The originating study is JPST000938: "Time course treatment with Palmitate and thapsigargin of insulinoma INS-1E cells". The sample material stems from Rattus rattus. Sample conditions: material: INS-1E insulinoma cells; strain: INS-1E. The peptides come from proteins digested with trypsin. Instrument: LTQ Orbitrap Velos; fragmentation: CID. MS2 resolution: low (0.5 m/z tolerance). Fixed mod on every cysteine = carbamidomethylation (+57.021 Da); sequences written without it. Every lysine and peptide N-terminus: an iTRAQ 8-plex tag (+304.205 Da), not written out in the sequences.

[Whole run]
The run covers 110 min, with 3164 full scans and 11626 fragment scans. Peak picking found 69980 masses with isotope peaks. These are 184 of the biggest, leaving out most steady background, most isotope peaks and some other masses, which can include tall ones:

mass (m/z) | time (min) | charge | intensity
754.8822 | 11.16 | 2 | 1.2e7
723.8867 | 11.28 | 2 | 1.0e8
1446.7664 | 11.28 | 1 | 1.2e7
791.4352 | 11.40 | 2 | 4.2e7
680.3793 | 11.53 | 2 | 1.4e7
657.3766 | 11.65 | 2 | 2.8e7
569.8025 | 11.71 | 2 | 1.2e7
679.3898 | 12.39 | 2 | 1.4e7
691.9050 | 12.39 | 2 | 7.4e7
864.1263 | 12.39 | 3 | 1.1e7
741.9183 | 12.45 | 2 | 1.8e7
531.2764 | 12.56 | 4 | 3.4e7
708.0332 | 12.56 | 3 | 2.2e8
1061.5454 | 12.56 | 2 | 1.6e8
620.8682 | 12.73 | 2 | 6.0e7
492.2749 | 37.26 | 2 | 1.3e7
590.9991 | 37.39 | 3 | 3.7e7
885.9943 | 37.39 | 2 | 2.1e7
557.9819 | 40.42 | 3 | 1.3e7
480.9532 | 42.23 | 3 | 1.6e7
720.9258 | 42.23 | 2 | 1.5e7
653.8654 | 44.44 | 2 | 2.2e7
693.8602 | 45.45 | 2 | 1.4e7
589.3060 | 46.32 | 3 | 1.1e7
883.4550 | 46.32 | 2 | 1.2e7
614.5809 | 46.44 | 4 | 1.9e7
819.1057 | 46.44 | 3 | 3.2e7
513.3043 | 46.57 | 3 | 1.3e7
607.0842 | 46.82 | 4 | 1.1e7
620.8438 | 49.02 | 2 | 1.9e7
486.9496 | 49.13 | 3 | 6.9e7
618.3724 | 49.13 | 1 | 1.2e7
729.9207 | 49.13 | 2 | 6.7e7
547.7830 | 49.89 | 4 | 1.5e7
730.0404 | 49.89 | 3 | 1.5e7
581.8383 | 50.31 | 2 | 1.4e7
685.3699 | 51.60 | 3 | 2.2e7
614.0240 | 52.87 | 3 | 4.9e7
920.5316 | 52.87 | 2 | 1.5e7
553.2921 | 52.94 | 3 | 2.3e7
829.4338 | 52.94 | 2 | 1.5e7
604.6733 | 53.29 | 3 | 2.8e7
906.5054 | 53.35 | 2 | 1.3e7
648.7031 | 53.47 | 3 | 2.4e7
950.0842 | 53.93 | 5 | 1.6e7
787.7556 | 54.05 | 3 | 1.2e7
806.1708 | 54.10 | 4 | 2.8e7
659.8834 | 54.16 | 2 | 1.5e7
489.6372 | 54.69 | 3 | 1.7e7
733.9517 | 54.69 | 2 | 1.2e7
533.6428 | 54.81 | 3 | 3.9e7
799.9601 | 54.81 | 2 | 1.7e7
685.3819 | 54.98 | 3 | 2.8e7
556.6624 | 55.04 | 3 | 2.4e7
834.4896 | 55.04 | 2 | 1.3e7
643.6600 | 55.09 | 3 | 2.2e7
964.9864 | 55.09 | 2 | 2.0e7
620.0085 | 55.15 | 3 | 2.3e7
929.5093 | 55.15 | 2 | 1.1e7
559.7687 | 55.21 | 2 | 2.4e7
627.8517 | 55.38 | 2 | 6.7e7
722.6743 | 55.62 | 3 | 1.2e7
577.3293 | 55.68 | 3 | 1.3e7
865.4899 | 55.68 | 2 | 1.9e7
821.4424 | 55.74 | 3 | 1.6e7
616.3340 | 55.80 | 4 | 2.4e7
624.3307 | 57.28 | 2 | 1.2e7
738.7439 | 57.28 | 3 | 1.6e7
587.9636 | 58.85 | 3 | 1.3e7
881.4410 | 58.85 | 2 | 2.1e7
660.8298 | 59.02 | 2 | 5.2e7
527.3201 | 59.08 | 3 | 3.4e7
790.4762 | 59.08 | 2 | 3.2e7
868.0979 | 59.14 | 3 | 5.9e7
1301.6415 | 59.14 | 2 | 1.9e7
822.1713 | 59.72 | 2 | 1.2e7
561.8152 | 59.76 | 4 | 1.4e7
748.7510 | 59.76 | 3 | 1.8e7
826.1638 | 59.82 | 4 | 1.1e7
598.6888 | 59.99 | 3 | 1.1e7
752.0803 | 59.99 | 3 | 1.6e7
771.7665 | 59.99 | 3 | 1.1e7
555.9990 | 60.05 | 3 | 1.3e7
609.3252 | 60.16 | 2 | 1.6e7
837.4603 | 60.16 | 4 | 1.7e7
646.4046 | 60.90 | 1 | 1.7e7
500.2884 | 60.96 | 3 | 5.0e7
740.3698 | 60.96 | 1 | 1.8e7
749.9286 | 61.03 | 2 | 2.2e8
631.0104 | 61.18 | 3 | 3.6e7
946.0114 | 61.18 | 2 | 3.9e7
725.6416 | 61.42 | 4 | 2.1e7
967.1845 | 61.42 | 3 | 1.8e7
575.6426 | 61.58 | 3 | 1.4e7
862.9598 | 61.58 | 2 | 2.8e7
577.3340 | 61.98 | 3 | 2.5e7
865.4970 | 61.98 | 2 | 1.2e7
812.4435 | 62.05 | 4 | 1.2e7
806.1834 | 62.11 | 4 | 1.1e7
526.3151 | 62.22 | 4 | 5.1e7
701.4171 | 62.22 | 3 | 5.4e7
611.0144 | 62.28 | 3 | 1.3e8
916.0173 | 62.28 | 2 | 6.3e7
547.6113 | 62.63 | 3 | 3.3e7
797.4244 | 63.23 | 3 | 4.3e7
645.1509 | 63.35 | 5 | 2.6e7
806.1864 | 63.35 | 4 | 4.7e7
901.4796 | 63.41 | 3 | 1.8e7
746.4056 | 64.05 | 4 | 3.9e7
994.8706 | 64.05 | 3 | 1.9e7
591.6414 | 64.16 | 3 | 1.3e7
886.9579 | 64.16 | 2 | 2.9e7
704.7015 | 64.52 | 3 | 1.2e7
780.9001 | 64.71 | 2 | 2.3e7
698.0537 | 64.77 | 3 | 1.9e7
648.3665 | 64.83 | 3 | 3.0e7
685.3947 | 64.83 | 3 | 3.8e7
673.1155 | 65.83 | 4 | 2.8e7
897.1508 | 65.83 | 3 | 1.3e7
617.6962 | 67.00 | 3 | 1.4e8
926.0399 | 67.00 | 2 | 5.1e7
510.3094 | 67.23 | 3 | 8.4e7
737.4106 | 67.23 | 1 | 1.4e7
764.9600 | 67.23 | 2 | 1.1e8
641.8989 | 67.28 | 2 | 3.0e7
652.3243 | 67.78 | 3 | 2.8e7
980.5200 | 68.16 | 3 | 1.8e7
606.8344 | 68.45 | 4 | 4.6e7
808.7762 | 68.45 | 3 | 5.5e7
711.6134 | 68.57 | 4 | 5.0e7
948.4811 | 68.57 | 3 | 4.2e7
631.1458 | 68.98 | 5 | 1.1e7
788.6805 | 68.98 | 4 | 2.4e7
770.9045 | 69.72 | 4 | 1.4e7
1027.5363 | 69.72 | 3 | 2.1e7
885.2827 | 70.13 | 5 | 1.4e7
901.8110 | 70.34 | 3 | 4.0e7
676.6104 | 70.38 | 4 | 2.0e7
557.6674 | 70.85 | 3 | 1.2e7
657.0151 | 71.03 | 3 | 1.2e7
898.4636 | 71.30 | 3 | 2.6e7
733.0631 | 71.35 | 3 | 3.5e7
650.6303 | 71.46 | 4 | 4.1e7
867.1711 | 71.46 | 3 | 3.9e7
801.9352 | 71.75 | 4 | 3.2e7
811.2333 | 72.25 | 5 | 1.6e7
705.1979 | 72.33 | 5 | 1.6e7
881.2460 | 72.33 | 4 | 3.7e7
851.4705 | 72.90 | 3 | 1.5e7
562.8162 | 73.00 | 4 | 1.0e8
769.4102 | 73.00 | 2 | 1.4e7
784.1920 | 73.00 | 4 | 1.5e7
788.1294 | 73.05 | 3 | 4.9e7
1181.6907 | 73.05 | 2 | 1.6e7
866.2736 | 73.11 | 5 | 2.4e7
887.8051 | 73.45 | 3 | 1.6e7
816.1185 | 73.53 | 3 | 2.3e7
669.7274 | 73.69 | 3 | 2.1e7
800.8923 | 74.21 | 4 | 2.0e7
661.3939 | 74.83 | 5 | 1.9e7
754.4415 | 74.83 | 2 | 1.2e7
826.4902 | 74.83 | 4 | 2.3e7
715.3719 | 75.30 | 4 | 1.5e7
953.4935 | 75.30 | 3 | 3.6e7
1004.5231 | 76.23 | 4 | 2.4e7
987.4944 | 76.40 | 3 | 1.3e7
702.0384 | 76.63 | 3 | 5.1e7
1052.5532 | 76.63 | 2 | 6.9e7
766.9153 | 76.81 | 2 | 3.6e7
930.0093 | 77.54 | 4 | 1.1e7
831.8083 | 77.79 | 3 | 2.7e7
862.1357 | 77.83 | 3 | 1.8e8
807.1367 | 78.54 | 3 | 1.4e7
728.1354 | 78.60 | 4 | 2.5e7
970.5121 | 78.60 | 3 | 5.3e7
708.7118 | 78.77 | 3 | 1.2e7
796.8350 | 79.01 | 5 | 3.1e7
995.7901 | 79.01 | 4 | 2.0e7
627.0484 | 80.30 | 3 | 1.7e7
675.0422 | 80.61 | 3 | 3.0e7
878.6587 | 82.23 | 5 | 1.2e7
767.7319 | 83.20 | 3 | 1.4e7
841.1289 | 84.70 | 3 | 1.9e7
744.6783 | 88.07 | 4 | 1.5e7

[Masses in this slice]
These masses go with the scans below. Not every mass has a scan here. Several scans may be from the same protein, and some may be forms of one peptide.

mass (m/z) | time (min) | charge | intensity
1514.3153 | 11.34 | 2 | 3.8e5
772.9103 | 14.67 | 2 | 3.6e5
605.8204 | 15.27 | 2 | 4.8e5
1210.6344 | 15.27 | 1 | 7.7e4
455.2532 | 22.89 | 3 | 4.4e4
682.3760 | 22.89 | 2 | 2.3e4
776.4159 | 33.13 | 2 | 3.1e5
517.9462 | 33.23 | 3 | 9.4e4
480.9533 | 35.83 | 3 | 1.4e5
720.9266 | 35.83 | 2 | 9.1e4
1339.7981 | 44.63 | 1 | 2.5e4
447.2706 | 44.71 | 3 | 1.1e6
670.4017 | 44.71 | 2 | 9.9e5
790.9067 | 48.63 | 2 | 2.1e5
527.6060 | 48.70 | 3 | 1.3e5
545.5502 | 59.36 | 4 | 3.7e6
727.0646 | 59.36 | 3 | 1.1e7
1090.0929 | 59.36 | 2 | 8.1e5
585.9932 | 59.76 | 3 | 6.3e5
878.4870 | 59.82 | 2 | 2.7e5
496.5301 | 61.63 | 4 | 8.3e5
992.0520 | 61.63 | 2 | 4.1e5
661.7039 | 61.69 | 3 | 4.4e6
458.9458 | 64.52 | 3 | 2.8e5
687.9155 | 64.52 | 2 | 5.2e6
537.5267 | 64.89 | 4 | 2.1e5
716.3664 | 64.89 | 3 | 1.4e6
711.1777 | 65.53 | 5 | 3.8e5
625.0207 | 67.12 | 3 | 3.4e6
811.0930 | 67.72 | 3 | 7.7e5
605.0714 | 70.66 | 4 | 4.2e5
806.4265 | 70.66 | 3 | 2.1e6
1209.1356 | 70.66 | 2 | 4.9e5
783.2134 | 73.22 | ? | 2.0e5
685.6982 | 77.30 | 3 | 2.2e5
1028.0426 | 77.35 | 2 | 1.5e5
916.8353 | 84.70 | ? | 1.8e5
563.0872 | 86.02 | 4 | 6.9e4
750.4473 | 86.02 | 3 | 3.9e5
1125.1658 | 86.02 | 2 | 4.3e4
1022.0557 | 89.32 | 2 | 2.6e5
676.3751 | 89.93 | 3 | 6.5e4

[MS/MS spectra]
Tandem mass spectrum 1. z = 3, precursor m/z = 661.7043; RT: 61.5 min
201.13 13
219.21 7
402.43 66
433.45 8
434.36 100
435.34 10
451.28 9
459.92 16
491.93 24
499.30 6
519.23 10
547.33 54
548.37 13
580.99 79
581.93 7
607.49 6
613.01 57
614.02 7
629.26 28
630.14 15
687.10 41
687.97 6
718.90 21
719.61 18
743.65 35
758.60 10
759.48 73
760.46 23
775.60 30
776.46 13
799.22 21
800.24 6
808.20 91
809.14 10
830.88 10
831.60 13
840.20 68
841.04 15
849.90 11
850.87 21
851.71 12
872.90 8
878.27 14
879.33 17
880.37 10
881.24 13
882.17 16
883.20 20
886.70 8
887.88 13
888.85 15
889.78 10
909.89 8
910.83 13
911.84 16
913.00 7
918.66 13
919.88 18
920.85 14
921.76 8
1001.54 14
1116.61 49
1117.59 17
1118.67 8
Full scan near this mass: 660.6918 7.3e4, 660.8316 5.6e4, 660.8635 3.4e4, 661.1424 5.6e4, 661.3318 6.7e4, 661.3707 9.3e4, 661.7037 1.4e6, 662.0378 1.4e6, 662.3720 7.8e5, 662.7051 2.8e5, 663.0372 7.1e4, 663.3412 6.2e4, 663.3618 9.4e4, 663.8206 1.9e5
Putative peptide: ELPDLEDLM[+15.9949]KR
Certainty: 99%
Peak annotations:
b1: 434.36
b4: 759.48
y7++: 613.01
b2: 547.33
b7: 1116.61
y10++: 775.60
y5++: 491.93
b4 13C: 760.46
y9++: 718.90
b7 13C: 1117.59
b6: 1001.54
b2 13C: 548.37
b1 13C: 435.34
a2: 519.23
y2: 607.49

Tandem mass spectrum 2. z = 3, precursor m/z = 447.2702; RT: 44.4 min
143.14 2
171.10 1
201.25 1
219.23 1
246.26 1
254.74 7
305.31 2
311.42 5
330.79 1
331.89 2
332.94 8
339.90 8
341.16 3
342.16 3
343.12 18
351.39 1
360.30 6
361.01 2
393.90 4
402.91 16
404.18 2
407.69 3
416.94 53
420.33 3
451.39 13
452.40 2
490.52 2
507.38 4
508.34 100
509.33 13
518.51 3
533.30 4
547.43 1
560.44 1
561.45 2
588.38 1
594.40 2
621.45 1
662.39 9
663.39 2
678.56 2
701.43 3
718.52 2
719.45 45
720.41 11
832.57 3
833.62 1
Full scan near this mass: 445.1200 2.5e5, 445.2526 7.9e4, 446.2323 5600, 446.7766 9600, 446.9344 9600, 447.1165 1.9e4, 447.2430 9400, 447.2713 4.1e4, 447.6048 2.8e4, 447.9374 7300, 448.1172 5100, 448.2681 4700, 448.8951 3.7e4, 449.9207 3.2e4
Putative peptide: DLEGIGK
Certainty: 99%
Peak annotations:
y2: 508.34
b5++: 416.94
b4: 719.45
y1: 451.39
y2 13C: 509.33
b4 13C: 720.41
b3: 662.39
y4++: 339.90
y2++: 254.74
b4++: 360.30
y3++: 311.42
b2: 533.30
b5: 832.57
b4-H2O: 701.43
b1: 420.33
y1 13C: 452.40
b3 13C: 663.39
b5 13C: 833.62

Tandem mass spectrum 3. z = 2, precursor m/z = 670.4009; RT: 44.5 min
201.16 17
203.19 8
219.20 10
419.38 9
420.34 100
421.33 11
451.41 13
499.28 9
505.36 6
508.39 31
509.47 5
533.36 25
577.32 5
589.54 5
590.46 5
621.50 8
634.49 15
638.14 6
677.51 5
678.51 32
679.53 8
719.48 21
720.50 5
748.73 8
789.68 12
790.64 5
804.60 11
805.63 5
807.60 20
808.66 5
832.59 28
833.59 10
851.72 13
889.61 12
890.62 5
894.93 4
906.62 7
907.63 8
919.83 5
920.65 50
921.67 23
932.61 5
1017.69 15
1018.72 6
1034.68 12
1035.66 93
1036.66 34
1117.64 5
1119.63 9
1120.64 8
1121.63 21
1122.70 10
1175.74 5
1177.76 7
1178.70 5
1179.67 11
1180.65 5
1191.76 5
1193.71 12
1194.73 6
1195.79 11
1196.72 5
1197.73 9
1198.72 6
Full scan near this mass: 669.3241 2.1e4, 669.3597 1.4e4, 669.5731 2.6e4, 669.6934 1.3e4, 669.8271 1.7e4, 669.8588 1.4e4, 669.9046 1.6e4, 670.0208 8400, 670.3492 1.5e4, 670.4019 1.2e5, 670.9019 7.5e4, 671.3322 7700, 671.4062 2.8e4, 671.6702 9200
Same neutral mass as scan 2, in a different charge state and at about the same time. The peaks in common include that scan's b1, b2, b4, b5, y1 and y2.
Putative peptide: DLEGIGK
Certainty: 99%
Peak annotations:
b1: 420.34
y6: 920.65
y4: 678.51
y2: 508.39
b5: 832.59
b2: 533.36
y6 13C: 921.67
b4: 719.48
y5: 807.60
a3: 634.49
y1: 451.41
b6: 889.61
b1 13C: 421.33
a5: 804.60
b5 13C: 833.59
y3: 621.50
y4 13C: 679.53
a2: 505.36
y2 13C: 509.47
b6 13C: 890.62
b4 13C: 720.50
y5 13C: 808.66

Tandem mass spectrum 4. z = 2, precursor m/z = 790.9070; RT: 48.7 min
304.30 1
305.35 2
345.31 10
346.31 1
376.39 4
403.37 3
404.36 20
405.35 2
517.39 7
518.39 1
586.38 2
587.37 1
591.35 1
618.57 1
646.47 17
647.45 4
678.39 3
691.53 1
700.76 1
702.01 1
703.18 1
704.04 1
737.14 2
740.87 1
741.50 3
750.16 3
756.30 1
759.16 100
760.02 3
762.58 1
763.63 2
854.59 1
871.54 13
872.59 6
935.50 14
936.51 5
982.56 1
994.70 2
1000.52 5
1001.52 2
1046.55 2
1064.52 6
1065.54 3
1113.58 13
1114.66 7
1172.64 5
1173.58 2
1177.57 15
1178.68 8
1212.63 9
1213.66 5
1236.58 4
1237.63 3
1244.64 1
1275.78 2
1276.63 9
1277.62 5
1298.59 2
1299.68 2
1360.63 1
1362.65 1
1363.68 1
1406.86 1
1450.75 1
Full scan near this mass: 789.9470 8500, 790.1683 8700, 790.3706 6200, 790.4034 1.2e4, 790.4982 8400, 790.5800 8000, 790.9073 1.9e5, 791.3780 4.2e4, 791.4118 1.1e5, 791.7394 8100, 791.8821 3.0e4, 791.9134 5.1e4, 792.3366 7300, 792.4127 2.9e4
Putative peptide: VIEPM[+15.9949]ACDGLR
Certainty: 99%
Peak annotations:
b1: 404.36
b3: 646.47
y10: 1177.57
y8: 935.50
y3: 345.31
b9-NH3: 1276.63
y10 13C: 1178.68
b2: 517.39
y9: 1064.52
b9-NH3 13C: 1277.62
y8 13C: 936.51
b3 13C: 647.45
a1: 376.39
b8: 1236.58
y9 13C: 1065.54
b8 13C: 1237.63
b1 13C: 405.35
b2 13C: 518.39

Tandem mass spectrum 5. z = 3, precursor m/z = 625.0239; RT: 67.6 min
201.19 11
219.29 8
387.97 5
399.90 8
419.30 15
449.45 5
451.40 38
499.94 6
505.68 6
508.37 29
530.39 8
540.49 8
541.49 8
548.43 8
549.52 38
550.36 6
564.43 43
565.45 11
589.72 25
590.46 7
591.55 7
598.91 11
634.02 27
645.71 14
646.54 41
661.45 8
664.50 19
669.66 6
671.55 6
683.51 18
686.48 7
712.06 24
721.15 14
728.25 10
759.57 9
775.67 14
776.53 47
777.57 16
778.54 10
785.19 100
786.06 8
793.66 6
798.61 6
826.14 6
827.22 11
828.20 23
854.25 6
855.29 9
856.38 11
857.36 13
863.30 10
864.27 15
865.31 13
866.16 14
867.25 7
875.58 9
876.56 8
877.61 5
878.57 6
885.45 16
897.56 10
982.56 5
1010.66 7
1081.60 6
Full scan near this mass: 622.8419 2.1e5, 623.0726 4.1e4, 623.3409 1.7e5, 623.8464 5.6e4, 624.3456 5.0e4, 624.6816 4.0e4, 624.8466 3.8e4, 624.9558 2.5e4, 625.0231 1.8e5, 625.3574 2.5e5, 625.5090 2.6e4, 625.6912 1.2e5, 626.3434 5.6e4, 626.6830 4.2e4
Putative peptide: no confident match

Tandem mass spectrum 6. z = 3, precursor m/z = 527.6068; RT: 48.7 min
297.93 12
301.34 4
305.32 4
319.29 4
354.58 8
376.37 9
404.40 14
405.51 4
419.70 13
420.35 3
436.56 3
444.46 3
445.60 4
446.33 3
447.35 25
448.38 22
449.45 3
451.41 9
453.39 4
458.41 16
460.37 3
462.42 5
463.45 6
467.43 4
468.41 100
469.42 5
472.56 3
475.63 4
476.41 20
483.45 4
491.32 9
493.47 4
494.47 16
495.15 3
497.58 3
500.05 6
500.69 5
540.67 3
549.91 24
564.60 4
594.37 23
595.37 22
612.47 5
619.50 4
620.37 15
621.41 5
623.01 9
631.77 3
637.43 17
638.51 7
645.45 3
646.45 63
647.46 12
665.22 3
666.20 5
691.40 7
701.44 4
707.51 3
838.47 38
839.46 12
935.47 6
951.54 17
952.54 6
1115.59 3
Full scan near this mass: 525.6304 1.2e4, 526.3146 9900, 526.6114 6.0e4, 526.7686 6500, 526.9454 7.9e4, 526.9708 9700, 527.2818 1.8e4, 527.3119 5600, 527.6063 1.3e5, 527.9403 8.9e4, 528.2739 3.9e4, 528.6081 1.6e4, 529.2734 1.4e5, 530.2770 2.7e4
The same neutral mass as scan 4, at another charge and at about the same time. The peaks in common include that scan's b1, b3 and y8.
Putative peptide: VIEPM[+15.9949]ACDGLR
Certainty: 95%
Peak annotations:
y8++: 468.41
b3: 646.45
y7: 838.47
y5: 620.37
b1: 404.40
y7++: 419.70
y7 13C: 839.46
a1: 376.37
y6: 691.40
y8: 935.47
y5 13C: 621.41
b1 13C: 405.51
y4: 460.37

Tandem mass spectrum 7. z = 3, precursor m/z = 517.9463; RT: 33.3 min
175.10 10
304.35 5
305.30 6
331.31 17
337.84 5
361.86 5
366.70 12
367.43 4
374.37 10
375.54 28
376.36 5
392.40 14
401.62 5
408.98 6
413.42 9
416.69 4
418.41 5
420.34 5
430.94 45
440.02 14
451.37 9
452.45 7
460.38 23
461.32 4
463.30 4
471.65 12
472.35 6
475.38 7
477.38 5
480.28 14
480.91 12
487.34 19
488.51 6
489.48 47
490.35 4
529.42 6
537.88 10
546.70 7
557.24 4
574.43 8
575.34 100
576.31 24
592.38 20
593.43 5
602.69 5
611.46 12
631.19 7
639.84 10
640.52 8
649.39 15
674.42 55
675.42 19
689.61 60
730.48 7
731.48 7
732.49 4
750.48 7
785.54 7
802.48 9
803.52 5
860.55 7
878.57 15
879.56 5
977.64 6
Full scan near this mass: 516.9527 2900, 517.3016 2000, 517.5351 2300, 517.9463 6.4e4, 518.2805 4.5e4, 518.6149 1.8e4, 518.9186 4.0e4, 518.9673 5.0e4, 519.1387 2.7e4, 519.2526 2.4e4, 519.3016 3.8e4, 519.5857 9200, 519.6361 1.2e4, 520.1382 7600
Putative peptide: SLSGTQVDEGVR
Certainty: 99%
Peak annotations:
y5: 575.34
b11++: 689.61
y6: 674.42
b7++: 489.48
b6-H2O++: 430.94
y5 13C: 576.31
y4: 460.38
b3: 592.38
y6 13C: 675.42
b2-H2O: 487.34
y3: 331.31
b6: 878.57
b4: 649.39
b1: 392.40
b6++: 440.02
b9++: 611.46
y9++: 480.91
b8-H2O++: 537.88
y1: 175.10
b10++: 639.84
y7: 802.48
b3-H2O: 574.43
b5: 750.48
b6-H2O: 860.55
b2-H2O 13C: 488.51
b7: 977.64
b3 13C: 593.43
y7 13C: 803.52
b6 13C: 879.56
y6++: 337.84
a2: 477.38
y4 13C: 461.32

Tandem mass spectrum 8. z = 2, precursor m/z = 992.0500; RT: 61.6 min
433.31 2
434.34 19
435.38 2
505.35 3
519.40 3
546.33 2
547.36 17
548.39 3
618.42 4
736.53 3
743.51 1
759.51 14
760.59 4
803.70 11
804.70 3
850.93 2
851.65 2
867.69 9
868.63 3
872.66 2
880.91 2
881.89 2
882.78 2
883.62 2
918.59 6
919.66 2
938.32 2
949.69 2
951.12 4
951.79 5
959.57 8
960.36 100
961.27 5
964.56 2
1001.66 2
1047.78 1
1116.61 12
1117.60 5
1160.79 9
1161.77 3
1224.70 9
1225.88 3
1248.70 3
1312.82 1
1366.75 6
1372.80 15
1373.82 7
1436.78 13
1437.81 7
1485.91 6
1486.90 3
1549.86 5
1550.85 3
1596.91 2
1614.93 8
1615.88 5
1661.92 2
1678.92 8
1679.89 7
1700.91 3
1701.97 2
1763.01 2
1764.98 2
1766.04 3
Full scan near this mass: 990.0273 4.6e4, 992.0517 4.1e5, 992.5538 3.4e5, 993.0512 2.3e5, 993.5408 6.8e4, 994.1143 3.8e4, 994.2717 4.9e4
The same neutral mass as scan 1, in a different charge state and at about the same time. Shared peaks include that scan's b1, b2, b4, b6 and b7.
Putative peptide: ELPDLEDLM[+15.9949]KR
Certainty: 99%
Peak annotations:
b1: 434.34
b2: 547.36
b4: 759.51
y9: 1436.78
b7: 1116.61
y4: 867.69
y7: 1224.70
y9 13C: 1437.81
y10: 1549.86
b7 13C: 1117.60
b4 13C: 760.59
y7 13C: 1225.88
y10 13C: 1550.85
y3-H2O: 736.53
a2: 519.40
y4 13C: 868.63
b2 13C: 548.39
b5: 872.66
b6: 1001.66
b1 13C: 435.38
y5-H2O: 964.56

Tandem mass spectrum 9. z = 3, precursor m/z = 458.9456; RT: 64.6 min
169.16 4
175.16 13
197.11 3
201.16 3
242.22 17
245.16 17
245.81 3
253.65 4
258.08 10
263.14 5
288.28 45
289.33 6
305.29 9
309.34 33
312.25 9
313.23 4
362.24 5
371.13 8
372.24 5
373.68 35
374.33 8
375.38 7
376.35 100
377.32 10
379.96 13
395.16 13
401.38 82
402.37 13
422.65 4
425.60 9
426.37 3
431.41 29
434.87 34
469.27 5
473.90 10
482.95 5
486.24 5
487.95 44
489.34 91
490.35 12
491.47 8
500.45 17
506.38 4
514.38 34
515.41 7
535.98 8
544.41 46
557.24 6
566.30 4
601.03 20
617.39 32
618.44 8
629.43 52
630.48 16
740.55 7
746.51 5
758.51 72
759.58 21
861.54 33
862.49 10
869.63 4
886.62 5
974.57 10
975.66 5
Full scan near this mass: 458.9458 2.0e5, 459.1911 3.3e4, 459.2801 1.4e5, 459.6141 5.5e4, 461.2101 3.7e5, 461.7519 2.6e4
Putative peptide: ALQEDILLR
Certainty: 99%
Peak annotations:
b1: 376.35
b2: 489.34
y3: 401.38
y6: 758.51
y5: 629.43
b7++: 544.41
y2: 288.28
b6++: 487.95
b4++: 373.68
y4: 514.38
b5: 861.54
b3: 617.39
b5++: 431.41
y6 13C: 759.58
b8++: 601.03
y8++: 500.45
y5 13C: 630.48
y3 13C: 402.37
y1: 175.16
y6++: 379.96
b2 13C: 490.35
y4++: 258.08
b6: 974.57
b1 13C: 377.32
b5 13C: 862.49
b3 13C: 618.44
y4 13C: 515.41
b4: 746.51
b6 13C: 975.66
y7: 886.62
y3++: 201.16

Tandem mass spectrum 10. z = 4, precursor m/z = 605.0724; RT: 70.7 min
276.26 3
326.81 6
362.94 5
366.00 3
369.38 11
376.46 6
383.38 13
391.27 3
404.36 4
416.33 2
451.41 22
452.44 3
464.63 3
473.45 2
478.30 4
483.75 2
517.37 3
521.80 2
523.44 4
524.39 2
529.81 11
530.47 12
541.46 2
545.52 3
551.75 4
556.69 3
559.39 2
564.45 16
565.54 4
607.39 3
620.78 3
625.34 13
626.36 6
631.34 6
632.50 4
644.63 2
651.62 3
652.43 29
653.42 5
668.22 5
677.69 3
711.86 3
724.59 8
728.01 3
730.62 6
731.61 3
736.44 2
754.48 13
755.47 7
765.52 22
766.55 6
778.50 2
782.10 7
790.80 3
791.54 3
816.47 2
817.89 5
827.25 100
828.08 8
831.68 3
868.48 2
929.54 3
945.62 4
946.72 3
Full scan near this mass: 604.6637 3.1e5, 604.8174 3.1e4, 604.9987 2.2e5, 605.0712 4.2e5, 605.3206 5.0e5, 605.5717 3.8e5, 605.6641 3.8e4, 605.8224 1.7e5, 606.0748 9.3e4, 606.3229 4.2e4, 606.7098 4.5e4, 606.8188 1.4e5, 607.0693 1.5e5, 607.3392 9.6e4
Putative peptide: AM[+15.9949]EIPTTIQCDLCLK
Certainty: 99%
Peak annotations:
y11++: 827.25
b3: 652.43
y1: 451.41
b4: 765.52
y2: 564.45
b4++: 383.38
y3: 724.59
b4 13C: 766.55
b2: 523.44
b6-H2O: 945.62
y2 13C: 565.54
b6-H2O 13C: 946.72
y1 13C: 452.44
y9++: 728.01
y10++: 778.50
b2 13C: 524.39

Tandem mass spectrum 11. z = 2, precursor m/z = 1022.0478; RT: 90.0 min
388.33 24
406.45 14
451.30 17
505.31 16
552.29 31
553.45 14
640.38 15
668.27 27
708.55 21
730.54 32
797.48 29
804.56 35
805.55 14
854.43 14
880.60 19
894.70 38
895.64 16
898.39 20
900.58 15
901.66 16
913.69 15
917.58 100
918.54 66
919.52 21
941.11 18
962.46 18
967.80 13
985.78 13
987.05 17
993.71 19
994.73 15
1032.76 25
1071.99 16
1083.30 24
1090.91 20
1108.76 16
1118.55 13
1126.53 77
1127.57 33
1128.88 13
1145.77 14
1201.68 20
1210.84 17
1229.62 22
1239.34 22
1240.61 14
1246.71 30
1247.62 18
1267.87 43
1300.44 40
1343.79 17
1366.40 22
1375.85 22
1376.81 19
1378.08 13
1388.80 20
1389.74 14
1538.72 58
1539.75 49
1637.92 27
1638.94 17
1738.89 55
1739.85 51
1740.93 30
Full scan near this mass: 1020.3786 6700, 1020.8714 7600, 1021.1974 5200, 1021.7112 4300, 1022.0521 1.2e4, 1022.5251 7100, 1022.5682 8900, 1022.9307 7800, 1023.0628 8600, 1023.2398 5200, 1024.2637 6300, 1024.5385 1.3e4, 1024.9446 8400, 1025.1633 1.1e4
Putative peptide: TVYETLDIGW[+31.9898]QLLR
Certainty: 80%
Peak annotations:
y7: 917.58
b7: 1126.53
y7 13C: 918.54
y12: 1538.72
b12-NH3: 1738.89
b12-NH3 13C: 1739.85
y12 13C: 1539.75
y6: 804.56
b7 13C: 1127.57
y10: 1246.71
b4: 797.48
y13: 1637.92
b3: 668.27
y8: 1032.76
y10-NH3: 1229.62
y11: 1375.85
b5: 898.39
b5-H2O: 880.60
b6-H2O: 993.71
y11 13C: 1376.81
y10 13C: 1247.62
y13 13C: 1638.94
b7-H2O: 1108.76
b2: 505.31
y7-NH3: 900.58
a3: 640.38
b6-H2O 13C: 994.73
y9: 1145.77
y6 13C: 805.55
b1: 406.45

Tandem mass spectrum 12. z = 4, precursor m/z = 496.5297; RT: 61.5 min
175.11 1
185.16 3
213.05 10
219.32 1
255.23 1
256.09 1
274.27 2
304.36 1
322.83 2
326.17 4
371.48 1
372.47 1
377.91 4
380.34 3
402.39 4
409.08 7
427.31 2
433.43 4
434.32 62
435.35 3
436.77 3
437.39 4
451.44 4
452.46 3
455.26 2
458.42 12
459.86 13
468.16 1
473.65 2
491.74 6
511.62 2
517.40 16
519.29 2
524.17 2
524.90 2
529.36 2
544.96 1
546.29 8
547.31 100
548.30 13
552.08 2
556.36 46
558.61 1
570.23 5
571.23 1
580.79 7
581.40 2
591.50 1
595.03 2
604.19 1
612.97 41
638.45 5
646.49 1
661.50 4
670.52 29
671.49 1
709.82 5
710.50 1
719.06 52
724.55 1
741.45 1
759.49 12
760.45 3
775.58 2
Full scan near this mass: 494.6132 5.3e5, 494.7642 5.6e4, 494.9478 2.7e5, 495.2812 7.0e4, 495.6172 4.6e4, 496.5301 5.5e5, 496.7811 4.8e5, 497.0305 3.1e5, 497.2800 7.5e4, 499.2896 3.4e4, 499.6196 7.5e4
The same neutral mass as scan 1, in a different charge state and at about the same time. The peaks in common include scan 1's b1, b2, b4, y7++ and y9++.
Putative peptide: ELPDLEDLM[+15.9949]KR
Certainty: 99%
Peak annotations:
b2: 547.31
b1: 434.32
y9++: 719.06
y6++: 556.36
y7++: 612.97
y8++: 670.52
y10+++: 517.40
b2 13C: 548.30
b4: 759.49
b1 13C: 435.35
b5++: 436.77
b4 13C: 760.45
b2-H2O: 529.36

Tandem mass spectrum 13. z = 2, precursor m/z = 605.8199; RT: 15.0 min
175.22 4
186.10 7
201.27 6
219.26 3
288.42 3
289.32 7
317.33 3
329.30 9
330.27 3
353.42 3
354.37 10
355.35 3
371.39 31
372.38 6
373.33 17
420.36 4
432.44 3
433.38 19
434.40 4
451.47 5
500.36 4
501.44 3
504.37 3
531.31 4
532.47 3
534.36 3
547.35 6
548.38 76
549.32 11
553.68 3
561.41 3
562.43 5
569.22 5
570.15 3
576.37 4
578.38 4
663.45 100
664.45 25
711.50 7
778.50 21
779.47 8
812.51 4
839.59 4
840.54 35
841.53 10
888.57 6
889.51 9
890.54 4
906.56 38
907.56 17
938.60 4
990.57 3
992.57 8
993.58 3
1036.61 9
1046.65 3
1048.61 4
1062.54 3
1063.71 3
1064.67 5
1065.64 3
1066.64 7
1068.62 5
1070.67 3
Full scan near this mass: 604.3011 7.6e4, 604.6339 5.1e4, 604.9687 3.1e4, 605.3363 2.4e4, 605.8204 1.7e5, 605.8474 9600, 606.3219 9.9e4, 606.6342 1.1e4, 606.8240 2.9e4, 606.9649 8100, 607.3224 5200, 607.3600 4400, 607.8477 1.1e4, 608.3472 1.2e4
Putative peptide: QDYEPVR
Certainty: 95%
Peak annotations:
y5: 663.45
b2: 548.38
b4: 840.54
y3: 371.39
y5 13C: 664.45
y6: 778.50
b1: 433.38
b2 13C: 549.32
b4 13C: 841.53
y3-NH3: 354.37
b6: 1036.61
y6 13C: 779.47
b3: 711.50
y3 13C: 372.38
y1: 175.22
y4: 500.36
b2-NH3: 531.31
b1 13C: 434.40
a4: 812.51
y3-NH3 13C: 355.35
y3-H2O: 353.42

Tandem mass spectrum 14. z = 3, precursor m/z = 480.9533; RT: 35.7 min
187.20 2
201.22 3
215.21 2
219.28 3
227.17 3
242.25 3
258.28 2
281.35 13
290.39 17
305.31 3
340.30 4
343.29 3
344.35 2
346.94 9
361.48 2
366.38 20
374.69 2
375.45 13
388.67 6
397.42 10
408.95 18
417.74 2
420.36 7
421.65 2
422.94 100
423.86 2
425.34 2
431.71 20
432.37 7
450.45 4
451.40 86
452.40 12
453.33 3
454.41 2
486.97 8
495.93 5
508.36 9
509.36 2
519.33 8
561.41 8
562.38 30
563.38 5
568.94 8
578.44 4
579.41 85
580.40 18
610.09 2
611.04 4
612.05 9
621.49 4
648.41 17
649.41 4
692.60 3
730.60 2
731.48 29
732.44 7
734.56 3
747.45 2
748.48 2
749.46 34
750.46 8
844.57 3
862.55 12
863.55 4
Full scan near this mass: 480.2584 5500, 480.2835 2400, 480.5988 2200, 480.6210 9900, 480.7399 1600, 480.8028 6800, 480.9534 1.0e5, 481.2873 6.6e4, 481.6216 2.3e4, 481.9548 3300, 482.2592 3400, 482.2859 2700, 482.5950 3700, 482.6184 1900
Putative peptide: DVETLQK
Certainty: 99%
Peak annotations:
b5-H2O++: 422.94
y1: 451.40
y2: 579.41
b4: 749.46
y2-NH3: 562.38
b4-H2O: 731.48
b4-H2O++: 366.38
b5++: 431.71
y2 13C: 580.40
y2++: 290.39
b3: 648.41
b4++: 375.45
y1 13C: 452.40
b5: 862.55
y4++: 397.42
y3++: 346.94
b4 13C: 750.46
b2: 519.33
b6-H2O++: 486.97
y2-H2O: 561.41
b4-H2O 13C: 732.44
b1: 420.36
b6++: 495.93
y2-NH3 13C: 563.38
b5 13C: 863.55
b3 13C: 649.41
y3: 692.60
b5-H2O: 844.57

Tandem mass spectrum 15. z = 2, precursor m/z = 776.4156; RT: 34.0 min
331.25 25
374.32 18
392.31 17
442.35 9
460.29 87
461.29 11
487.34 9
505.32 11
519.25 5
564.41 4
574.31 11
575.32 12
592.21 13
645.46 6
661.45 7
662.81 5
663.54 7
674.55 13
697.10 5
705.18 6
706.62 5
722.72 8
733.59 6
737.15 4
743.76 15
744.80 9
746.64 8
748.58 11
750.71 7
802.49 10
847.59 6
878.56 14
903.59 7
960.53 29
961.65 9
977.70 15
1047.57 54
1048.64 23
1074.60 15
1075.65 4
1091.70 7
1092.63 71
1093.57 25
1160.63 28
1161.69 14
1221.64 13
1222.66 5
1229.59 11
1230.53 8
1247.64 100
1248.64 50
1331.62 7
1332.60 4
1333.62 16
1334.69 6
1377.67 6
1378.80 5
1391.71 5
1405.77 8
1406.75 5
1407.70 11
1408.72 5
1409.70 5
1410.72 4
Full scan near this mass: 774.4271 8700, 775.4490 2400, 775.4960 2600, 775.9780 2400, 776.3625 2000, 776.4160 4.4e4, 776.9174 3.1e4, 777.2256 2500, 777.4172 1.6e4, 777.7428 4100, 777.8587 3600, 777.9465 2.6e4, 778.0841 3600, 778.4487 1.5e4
Same neutral mass as scan 7, at another charge. The peaks in common include that scan's b1, b6, b7, y3, y4, y5, y6 and y7.
Putative peptide: SLSGTQVDEGVR
Certainty: 99%
Peak annotations:
y4: 460.29
b8: 1092.63
y10: 1047.57
y9: 960.53
y11: 1160.63
b8 13C: 1093.57
y3: 331.25
y10 13C: 1048.64
b1: 392.31
b8-H2O: 1074.60
b7: 977.70
b6: 878.56
y11 13C: 1161.69
y6: 674.55
b9: 1221.64
y5: 575.32
y4 13C: 461.29
b3-H2O: 574.31
b2: 505.32
y7: 802.49
b2-H2O: 487.34
y9 13C: 961.65
y4-H2O: 442.35
y8: 903.59
b11: 1377.67
b11 13C: 1378.80
b9 13C: 1222.66
a3: 564.41

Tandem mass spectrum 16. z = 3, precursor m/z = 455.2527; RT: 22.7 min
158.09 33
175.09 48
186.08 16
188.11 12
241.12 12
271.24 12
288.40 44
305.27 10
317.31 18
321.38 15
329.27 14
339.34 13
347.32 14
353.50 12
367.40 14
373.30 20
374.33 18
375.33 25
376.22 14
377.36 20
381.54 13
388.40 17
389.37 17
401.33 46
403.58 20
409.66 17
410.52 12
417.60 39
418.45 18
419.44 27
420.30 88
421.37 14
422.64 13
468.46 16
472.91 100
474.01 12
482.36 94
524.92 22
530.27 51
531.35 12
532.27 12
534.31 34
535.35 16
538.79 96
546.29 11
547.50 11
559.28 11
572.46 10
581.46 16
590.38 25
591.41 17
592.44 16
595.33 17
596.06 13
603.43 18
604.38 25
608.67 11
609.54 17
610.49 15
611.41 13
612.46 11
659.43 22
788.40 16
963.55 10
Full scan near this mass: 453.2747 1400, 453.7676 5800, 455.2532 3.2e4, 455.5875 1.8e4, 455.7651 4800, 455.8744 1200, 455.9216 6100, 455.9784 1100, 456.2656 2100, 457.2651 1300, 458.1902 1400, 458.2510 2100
Putative peptide: DREEELLR
Certainty: 99%
Peak annotations:
y7++: 472.91
b6++: 538.79
b5++: 482.36
b1: 420.30
y4: 530.27
y1: 175.09
y3: 401.33
y2: 288.40
b4++: 417.60
y1-NH3: 158.09
y5: 659.43
b7++: 595.33
y6: 788.40
b1 13C: 421.37
y2-NH3: 271.24
y4 13C: 531.35
b5: 963.55

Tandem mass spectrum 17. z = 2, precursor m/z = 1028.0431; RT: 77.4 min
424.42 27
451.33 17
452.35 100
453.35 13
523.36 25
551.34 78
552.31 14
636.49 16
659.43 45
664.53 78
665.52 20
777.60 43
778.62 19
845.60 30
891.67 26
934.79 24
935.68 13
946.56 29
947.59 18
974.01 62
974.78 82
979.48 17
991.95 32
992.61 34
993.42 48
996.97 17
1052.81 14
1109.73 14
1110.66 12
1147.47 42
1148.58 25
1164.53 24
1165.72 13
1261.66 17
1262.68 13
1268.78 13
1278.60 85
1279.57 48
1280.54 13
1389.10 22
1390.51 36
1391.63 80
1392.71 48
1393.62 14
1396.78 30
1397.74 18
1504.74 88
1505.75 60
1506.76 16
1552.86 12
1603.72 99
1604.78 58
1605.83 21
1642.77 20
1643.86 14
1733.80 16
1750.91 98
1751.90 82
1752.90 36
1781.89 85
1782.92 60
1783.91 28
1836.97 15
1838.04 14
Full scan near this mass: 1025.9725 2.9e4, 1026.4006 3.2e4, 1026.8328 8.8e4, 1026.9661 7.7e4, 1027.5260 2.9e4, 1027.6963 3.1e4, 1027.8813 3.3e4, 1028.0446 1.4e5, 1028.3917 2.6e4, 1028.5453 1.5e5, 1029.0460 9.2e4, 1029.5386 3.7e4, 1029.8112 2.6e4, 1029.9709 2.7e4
Putative peptide: FVLINW[+31.9898]TGEGVNDVR
Certainty: 90%
Peak annotations:
b1: 452.35
y14: 1603.72
y13: 1504.74
y11: 1278.60
b13: 1781.89
y12: 1391.63
b2: 551.34
b3: 664.53
y13 13C: 1505.75
b13 13C: 1782.92
y14 13C: 1604.78
y12 13C: 1392.71
y11 13C: 1279.57
y6: 659.43
b4: 777.60
y8: 845.60
b9: 1396.78
y9: 946.56
a1: 424.42
b5: 891.67
a2: 523.36
y10: 1164.53
b3 13C: 665.52
b4 13C: 778.62
b9 13C: 1397.74
y9 13C: 947.59
a3: 636.49
b2 13C: 552.31
b6: 1109.73
b1 13C: 453.35
y10 13C: 1165.72
b11: 1552.86

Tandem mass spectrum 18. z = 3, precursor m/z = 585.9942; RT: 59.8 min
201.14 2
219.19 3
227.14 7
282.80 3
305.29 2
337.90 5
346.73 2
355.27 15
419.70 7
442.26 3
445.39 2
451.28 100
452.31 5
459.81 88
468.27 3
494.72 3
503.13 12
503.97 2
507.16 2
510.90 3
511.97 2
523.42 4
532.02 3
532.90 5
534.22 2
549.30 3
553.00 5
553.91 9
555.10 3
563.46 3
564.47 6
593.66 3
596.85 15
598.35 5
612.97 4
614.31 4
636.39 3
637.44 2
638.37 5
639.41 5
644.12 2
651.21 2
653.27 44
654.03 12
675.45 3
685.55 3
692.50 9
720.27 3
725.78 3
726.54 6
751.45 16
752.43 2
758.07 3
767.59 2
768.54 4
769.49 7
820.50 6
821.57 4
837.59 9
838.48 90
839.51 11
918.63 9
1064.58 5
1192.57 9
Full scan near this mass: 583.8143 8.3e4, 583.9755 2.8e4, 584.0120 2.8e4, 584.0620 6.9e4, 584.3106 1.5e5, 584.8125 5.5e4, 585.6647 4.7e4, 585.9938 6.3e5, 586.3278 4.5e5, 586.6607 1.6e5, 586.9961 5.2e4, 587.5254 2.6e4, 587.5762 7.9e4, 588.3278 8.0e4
Putative peptide: W[+31.9898]DLSPEQIK
Certainty: 90%
Peak annotations:
y1: 451.28
b4: 838.48
y5++: 459.81
b8++: 653.27
b3: 751.45
b7++: 596.85
y6++: 503.13
b4 13C: 839.51
b7: 1192.57
y5: 918.63
y3: 692.50
b4-H2O: 820.50
y2: 564.47
b6++: 532.90
b6: 1064.58
b2: 638.37
y1 13C: 452.31
b1: 523.42
y3-NH3: 675.45
b5++: 468.27
y2++: 282.80
b3 13C: 752.43

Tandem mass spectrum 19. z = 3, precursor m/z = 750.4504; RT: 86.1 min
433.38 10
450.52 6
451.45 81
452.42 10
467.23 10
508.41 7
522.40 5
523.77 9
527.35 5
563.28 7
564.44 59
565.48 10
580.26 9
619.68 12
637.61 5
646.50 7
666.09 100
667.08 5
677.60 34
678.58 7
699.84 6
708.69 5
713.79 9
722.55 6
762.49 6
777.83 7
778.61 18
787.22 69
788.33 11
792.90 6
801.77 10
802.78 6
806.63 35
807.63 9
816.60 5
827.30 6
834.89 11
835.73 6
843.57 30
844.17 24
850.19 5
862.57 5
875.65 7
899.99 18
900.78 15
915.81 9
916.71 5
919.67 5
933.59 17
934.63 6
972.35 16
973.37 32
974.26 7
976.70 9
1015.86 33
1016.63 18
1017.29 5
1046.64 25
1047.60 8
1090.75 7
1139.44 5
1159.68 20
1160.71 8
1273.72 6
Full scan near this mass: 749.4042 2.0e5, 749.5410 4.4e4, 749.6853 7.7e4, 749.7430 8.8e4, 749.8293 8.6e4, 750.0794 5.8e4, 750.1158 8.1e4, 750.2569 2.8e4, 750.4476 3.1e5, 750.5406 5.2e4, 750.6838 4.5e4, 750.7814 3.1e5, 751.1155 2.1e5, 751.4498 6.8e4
Putative peptide: QSVDQALLNGLELLK
Certainty: 99%
Peak annotations:
b10++: 666.09
y1: 451.45
b12++: 787.22
y2: 564.44
y4: 806.63
y3: 677.60
b13++: 843.57
b7: 1046.64
b8: 1159.68
b14++ or y14-H2O++: 899.99
b6: 933.59
b1: 433.38
y2 13C: 565.48
y1 13C: 452.42
y4 13C: 807.63
y6: 976.70
b7++: 523.77
b7 13C: 1047.60
b8 13C: 1160.71
y3 13C: 678.58
y7: 1090.75
b11++: 722.55
b9: 1273.72
b6 13C: 934.63
b5: 862.57
b9++: 637.61
y5: 919.67

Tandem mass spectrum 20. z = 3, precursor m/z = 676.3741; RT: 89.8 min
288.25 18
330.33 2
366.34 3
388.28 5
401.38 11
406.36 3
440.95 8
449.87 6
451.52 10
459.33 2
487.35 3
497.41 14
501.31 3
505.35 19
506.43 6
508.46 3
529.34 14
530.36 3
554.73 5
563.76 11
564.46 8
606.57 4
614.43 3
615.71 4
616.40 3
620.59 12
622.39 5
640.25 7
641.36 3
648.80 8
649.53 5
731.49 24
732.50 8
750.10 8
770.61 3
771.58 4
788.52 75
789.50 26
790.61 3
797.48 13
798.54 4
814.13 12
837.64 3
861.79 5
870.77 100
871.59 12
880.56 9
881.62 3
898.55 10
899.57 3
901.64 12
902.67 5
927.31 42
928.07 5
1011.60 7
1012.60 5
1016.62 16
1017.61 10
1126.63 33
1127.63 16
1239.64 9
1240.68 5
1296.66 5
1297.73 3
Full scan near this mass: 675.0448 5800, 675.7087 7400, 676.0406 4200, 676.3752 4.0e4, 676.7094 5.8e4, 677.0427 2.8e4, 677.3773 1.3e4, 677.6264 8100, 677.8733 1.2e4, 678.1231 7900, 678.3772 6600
Putative peptide: TVYETLDIGW[+15.9949]QLLR
Certainty: 90%
Peak annotations:
b12++: 870.77
y6: 788.52
b13++: 927.31
b7: 1126.63
y6 13C: 789.50
y5: 731.49
b2: 505.35
y2: 288.25
y8: 1016.62
b7 13C: 1127.63
y4: 529.34
b4: 797.48
y7: 901.64
b8++: 620.59
b11++: 814.13
b7++: 563.76
y3: 401.38
y7++: 451.52
b5: 898.55
y8 13C: 1017.61
b5-H2O: 880.56
b8: 1239.64
b9++: 648.80
y5 13C: 732.50
b10++: 750.10
b6: 1011.60
b2 13C: 506.43
b6 13C: 1012.60
b9: 1296.66
b8 13C: 1240.68
y7 13C: 902.67
b4 13C: 798.54
b9 13C: 1297.73
b1: 406.36
y5++: 366.34
b5-H2O 13C: 881.62
y4 13C: 530.36
b2-H2O: 487.35
b5 13C: 899.57

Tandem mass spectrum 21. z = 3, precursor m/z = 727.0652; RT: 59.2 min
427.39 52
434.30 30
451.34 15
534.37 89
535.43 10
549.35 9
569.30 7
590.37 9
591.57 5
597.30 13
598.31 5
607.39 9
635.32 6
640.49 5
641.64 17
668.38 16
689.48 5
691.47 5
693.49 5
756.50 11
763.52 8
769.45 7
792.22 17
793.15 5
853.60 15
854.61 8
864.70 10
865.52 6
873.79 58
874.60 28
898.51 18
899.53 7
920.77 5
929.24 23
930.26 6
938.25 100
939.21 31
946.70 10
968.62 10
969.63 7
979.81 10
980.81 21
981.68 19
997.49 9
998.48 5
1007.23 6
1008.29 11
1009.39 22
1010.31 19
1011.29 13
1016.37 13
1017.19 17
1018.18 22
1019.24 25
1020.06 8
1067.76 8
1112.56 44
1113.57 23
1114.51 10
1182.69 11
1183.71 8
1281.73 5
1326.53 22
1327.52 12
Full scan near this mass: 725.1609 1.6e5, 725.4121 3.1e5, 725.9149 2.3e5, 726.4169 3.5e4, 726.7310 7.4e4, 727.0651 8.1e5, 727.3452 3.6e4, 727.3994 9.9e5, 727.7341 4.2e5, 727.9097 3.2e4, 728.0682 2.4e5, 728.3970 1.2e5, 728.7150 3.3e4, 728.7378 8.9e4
Putative peptide: EYATEVDVDFVRK
Certainty: 99%
Peak annotations:
y6++: 534.37
y12++: 873.79
y4++: 427.39
b7: 1112.56
b1: 434.30
b7 13C: 1113.57
b9: 1326.53
b5: 898.51
y8++: 641.64
y11++: 792.22
b3: 668.38
y1: 451.34
y4: 853.60
b2: 597.30
b9 13C: 1327.52
y10++: 756.50
y7: 1182.69
y5: 968.62
b6: 997.49
y2: 607.39
y2-NH3: 590.37
y7 13C: 1183.71
y6: 1067.76
y4 13C: 854.61
b4: 769.45
y5 13C: 969.63
b5 13C: 899.53
a2: 569.30
y3-NH3: 689.48
a3: 640.49
b6 13C: 998.48
b2 13C: 598.31
y8: 1281.73

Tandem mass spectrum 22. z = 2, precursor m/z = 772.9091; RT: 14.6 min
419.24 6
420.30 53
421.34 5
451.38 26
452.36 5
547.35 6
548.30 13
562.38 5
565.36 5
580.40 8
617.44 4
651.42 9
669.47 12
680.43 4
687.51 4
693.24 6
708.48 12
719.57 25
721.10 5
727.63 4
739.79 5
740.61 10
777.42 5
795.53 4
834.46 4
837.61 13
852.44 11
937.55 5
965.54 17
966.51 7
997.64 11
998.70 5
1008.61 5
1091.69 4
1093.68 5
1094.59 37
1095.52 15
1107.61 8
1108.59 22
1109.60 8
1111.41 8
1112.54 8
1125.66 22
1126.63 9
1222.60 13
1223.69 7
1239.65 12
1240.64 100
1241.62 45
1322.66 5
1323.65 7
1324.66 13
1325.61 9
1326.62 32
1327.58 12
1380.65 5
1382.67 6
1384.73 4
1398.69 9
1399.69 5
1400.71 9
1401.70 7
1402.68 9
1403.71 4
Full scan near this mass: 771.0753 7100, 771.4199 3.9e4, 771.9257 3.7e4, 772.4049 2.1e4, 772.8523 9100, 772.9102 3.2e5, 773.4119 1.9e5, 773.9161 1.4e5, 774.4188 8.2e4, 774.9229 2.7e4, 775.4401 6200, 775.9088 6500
Putative peptide: DQCSGLEK
Certainty: 99%
Peak annotations:
b1: 420.30
b7: 1094.59
y1: 451.38
y7-NH3: 1108.59
y7: 1125.66
b6: 965.54
b7 13C: 1095.52
b2: 548.30
y5: 837.61
b3: 708.48
y6: 997.64
b5: 852.44
y7 13C: 1126.63
y2: 580.40
y7-H2O: 1107.61
y7-NH3 13C: 1109.60
b6 13C: 966.51
y5++: 419.24
a6: 937.55
y2-H2O: 562.38
y1 13C: 452.36
b1 13C: 421.34
b4-H2O: 777.42
y6 13C: 998.70
b5-H2O: 834.46
a3: 680.43
b4: 795.53

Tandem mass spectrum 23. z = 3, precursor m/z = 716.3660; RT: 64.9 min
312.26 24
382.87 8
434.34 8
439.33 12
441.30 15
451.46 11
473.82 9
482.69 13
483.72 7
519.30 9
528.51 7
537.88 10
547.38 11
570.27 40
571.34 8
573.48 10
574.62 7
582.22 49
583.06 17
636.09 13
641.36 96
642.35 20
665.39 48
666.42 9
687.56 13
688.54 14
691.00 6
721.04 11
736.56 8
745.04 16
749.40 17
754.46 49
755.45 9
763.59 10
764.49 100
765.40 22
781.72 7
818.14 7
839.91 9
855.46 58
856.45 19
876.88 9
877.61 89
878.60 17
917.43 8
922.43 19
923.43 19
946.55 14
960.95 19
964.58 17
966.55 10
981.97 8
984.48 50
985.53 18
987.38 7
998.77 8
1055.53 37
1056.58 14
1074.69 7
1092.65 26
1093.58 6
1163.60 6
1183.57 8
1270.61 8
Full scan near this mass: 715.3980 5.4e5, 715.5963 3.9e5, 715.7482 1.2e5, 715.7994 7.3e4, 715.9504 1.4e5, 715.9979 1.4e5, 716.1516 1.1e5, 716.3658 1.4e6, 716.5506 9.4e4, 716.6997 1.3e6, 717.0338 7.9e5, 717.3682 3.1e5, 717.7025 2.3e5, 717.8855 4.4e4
Putative peptide: GTSDVLSQAETLAEEHR
Certainty: 99%
Peak annotations:
b5: 764.49
y5: 641.36
b6: 877.61
y7: 855.46
y8: 984.48
b9++: 582.22
y6: 754.46
b4: 665.39
y4: 570.27
y9: 1055.53
b8: 1092.65
y2: 312.26
b5 13C: 765.40
y5 13C: 642.35
y7 13C: 856.45
y8 13C: 985.53
b6 13C: 878.60
b7: 964.58
b12-H2O++: 745.04
y3: 441.30
b7-H2O: 946.55
b11-H2O++: 688.54
y9 13C: 1056.58
y11++: 636.09
b9-H2O++: 573.48
b8-H2O++: 537.88
y8-H2O: 966.55
y6 13C: 755.45
b4 13C: 666.42
y9-H2O++: 519.30
y11: 1270.61
y4 13C: 571.34
y10: 1183.57
b16++: 987.38
b8-H2O: 1074.69
y9++: 528.51
b8 13C: 1093.58
b9: 1163.60

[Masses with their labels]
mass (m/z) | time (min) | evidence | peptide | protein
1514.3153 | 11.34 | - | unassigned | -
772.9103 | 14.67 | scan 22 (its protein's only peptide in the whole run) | DQCSGLEK | Rufy1 (rests on one peptide)
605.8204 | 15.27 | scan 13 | QDYEPVR | Atp2b2
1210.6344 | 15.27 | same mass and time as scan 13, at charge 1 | QDYEPVR | Atp2b2
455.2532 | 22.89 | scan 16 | DREEELLR | a variant or close relative of Dst
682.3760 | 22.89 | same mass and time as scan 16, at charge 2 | DREEELLR | a variant or close relative of Dst
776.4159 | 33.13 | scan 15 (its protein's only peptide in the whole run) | SLSGTQVDEGVR | Dpysl3 (rests on one peptide)
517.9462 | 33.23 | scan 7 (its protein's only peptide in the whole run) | SLSGTQVDEGVR | Dpysl3 (rests on one peptide)
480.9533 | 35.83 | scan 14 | DVETLQK | Dst
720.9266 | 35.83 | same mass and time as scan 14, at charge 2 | DVETLQK | Dst
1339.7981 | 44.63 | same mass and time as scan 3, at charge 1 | DLEGIGK | Dst
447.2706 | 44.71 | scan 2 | DLEGIGK | Dst
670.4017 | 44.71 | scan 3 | DLEGIGK | Dst
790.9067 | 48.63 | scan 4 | VIEPM[+15.9949]ACDGLR | Atp2b2
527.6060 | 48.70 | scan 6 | VIEPM[+15.9949]ACDGLR | Atp2b2
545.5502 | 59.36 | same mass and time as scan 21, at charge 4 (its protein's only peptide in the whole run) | EYATEVDVDFVRK | Ap1b1 (or a close relative) (rests on one peptide)
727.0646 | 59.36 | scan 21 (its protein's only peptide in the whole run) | EYATEVDVDFVRK | Ap1b1 (or a close relative) (rests on one peptide)
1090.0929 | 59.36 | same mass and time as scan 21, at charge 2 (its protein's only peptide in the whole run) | EYATEVDVDFVRK | Ap1b1 (or a close relative) (rests on one peptide)
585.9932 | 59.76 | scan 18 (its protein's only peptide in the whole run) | W[+31.9898]DLSPEQIK | Nln (rests on one peptide)
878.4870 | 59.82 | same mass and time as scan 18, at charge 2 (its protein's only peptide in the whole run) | W[+31.9898]DLSPEQIK | Nln (rests on one peptide)
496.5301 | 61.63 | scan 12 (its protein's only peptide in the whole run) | ELPDLEDLM[+15.9949]KR | Glod4 (rests on one peptide)
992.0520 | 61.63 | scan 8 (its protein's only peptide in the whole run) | ELPDLEDLM[+15.9949]KR | Glod4 (rests on one peptide)
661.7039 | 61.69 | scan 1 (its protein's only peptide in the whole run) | ELPDLEDLM[+15.9949]KR | Glod4 (rests on one peptide)
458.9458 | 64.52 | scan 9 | ALQEDILLR | Dst
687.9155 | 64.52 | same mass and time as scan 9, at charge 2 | ALQEDILLR | Dst
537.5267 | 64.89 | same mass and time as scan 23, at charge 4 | GTSDVLSQAETLAEEHR | Dst
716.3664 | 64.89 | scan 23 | GTSDVLSQAETLAEEHR | Dst
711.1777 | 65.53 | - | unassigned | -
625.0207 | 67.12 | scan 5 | unassigned | -
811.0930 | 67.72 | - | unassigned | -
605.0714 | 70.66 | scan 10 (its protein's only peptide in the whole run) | AM[+15.9949]EIPTTIQCDLCLK | Morc2 (rests on one peptide)
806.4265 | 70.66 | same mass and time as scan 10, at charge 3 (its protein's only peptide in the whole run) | AM[+15.9949]EIPTTIQCDLCLK | Morc2 (rests on one peptide)
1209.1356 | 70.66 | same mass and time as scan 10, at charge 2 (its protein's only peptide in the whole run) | AM[+15.9949]EIPTTIQCDLCLK | Morc2 (rests on one peptide)
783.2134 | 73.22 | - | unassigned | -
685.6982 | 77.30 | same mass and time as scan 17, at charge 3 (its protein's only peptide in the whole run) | FVLINW[+31.9898]TGEGVNDVR | Dbnl (rests on one peptide)
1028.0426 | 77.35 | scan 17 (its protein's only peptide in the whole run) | FVLINW[+31.9898]TGEGVNDVR | Dbnl (rests on one peptide)
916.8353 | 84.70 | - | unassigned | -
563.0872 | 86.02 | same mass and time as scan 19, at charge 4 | QSVDQALLNGLELLK | Dst
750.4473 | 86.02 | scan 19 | QSVDQALLNGLELLK | Dst
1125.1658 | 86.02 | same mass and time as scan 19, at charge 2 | QSVDQALLNGLELLK | Dst
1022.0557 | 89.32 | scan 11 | TVYETLDIGW[+31.9898]QLLR (uncertain) | Atp6v1b2, if the peptide is right
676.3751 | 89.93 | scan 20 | TVYETLDIGW[+15.9949]QLLR | Atp6v1b2

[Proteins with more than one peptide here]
- Scans 2, 3, 9, 14, 16, 19 and 23: 6 peptides of Dystonin (Dst, A0A8I5ZQD4, Rattus norvegicus) or of its close relatives.
- Scans 4, 6 and 13: 2 peptides of Plasma membrane calcium-transporting ATPase 2 (Atp2b2, P11506, Rattus norvegicus). These scans cover residues 582-588 and 660-670 of its 1243 residues.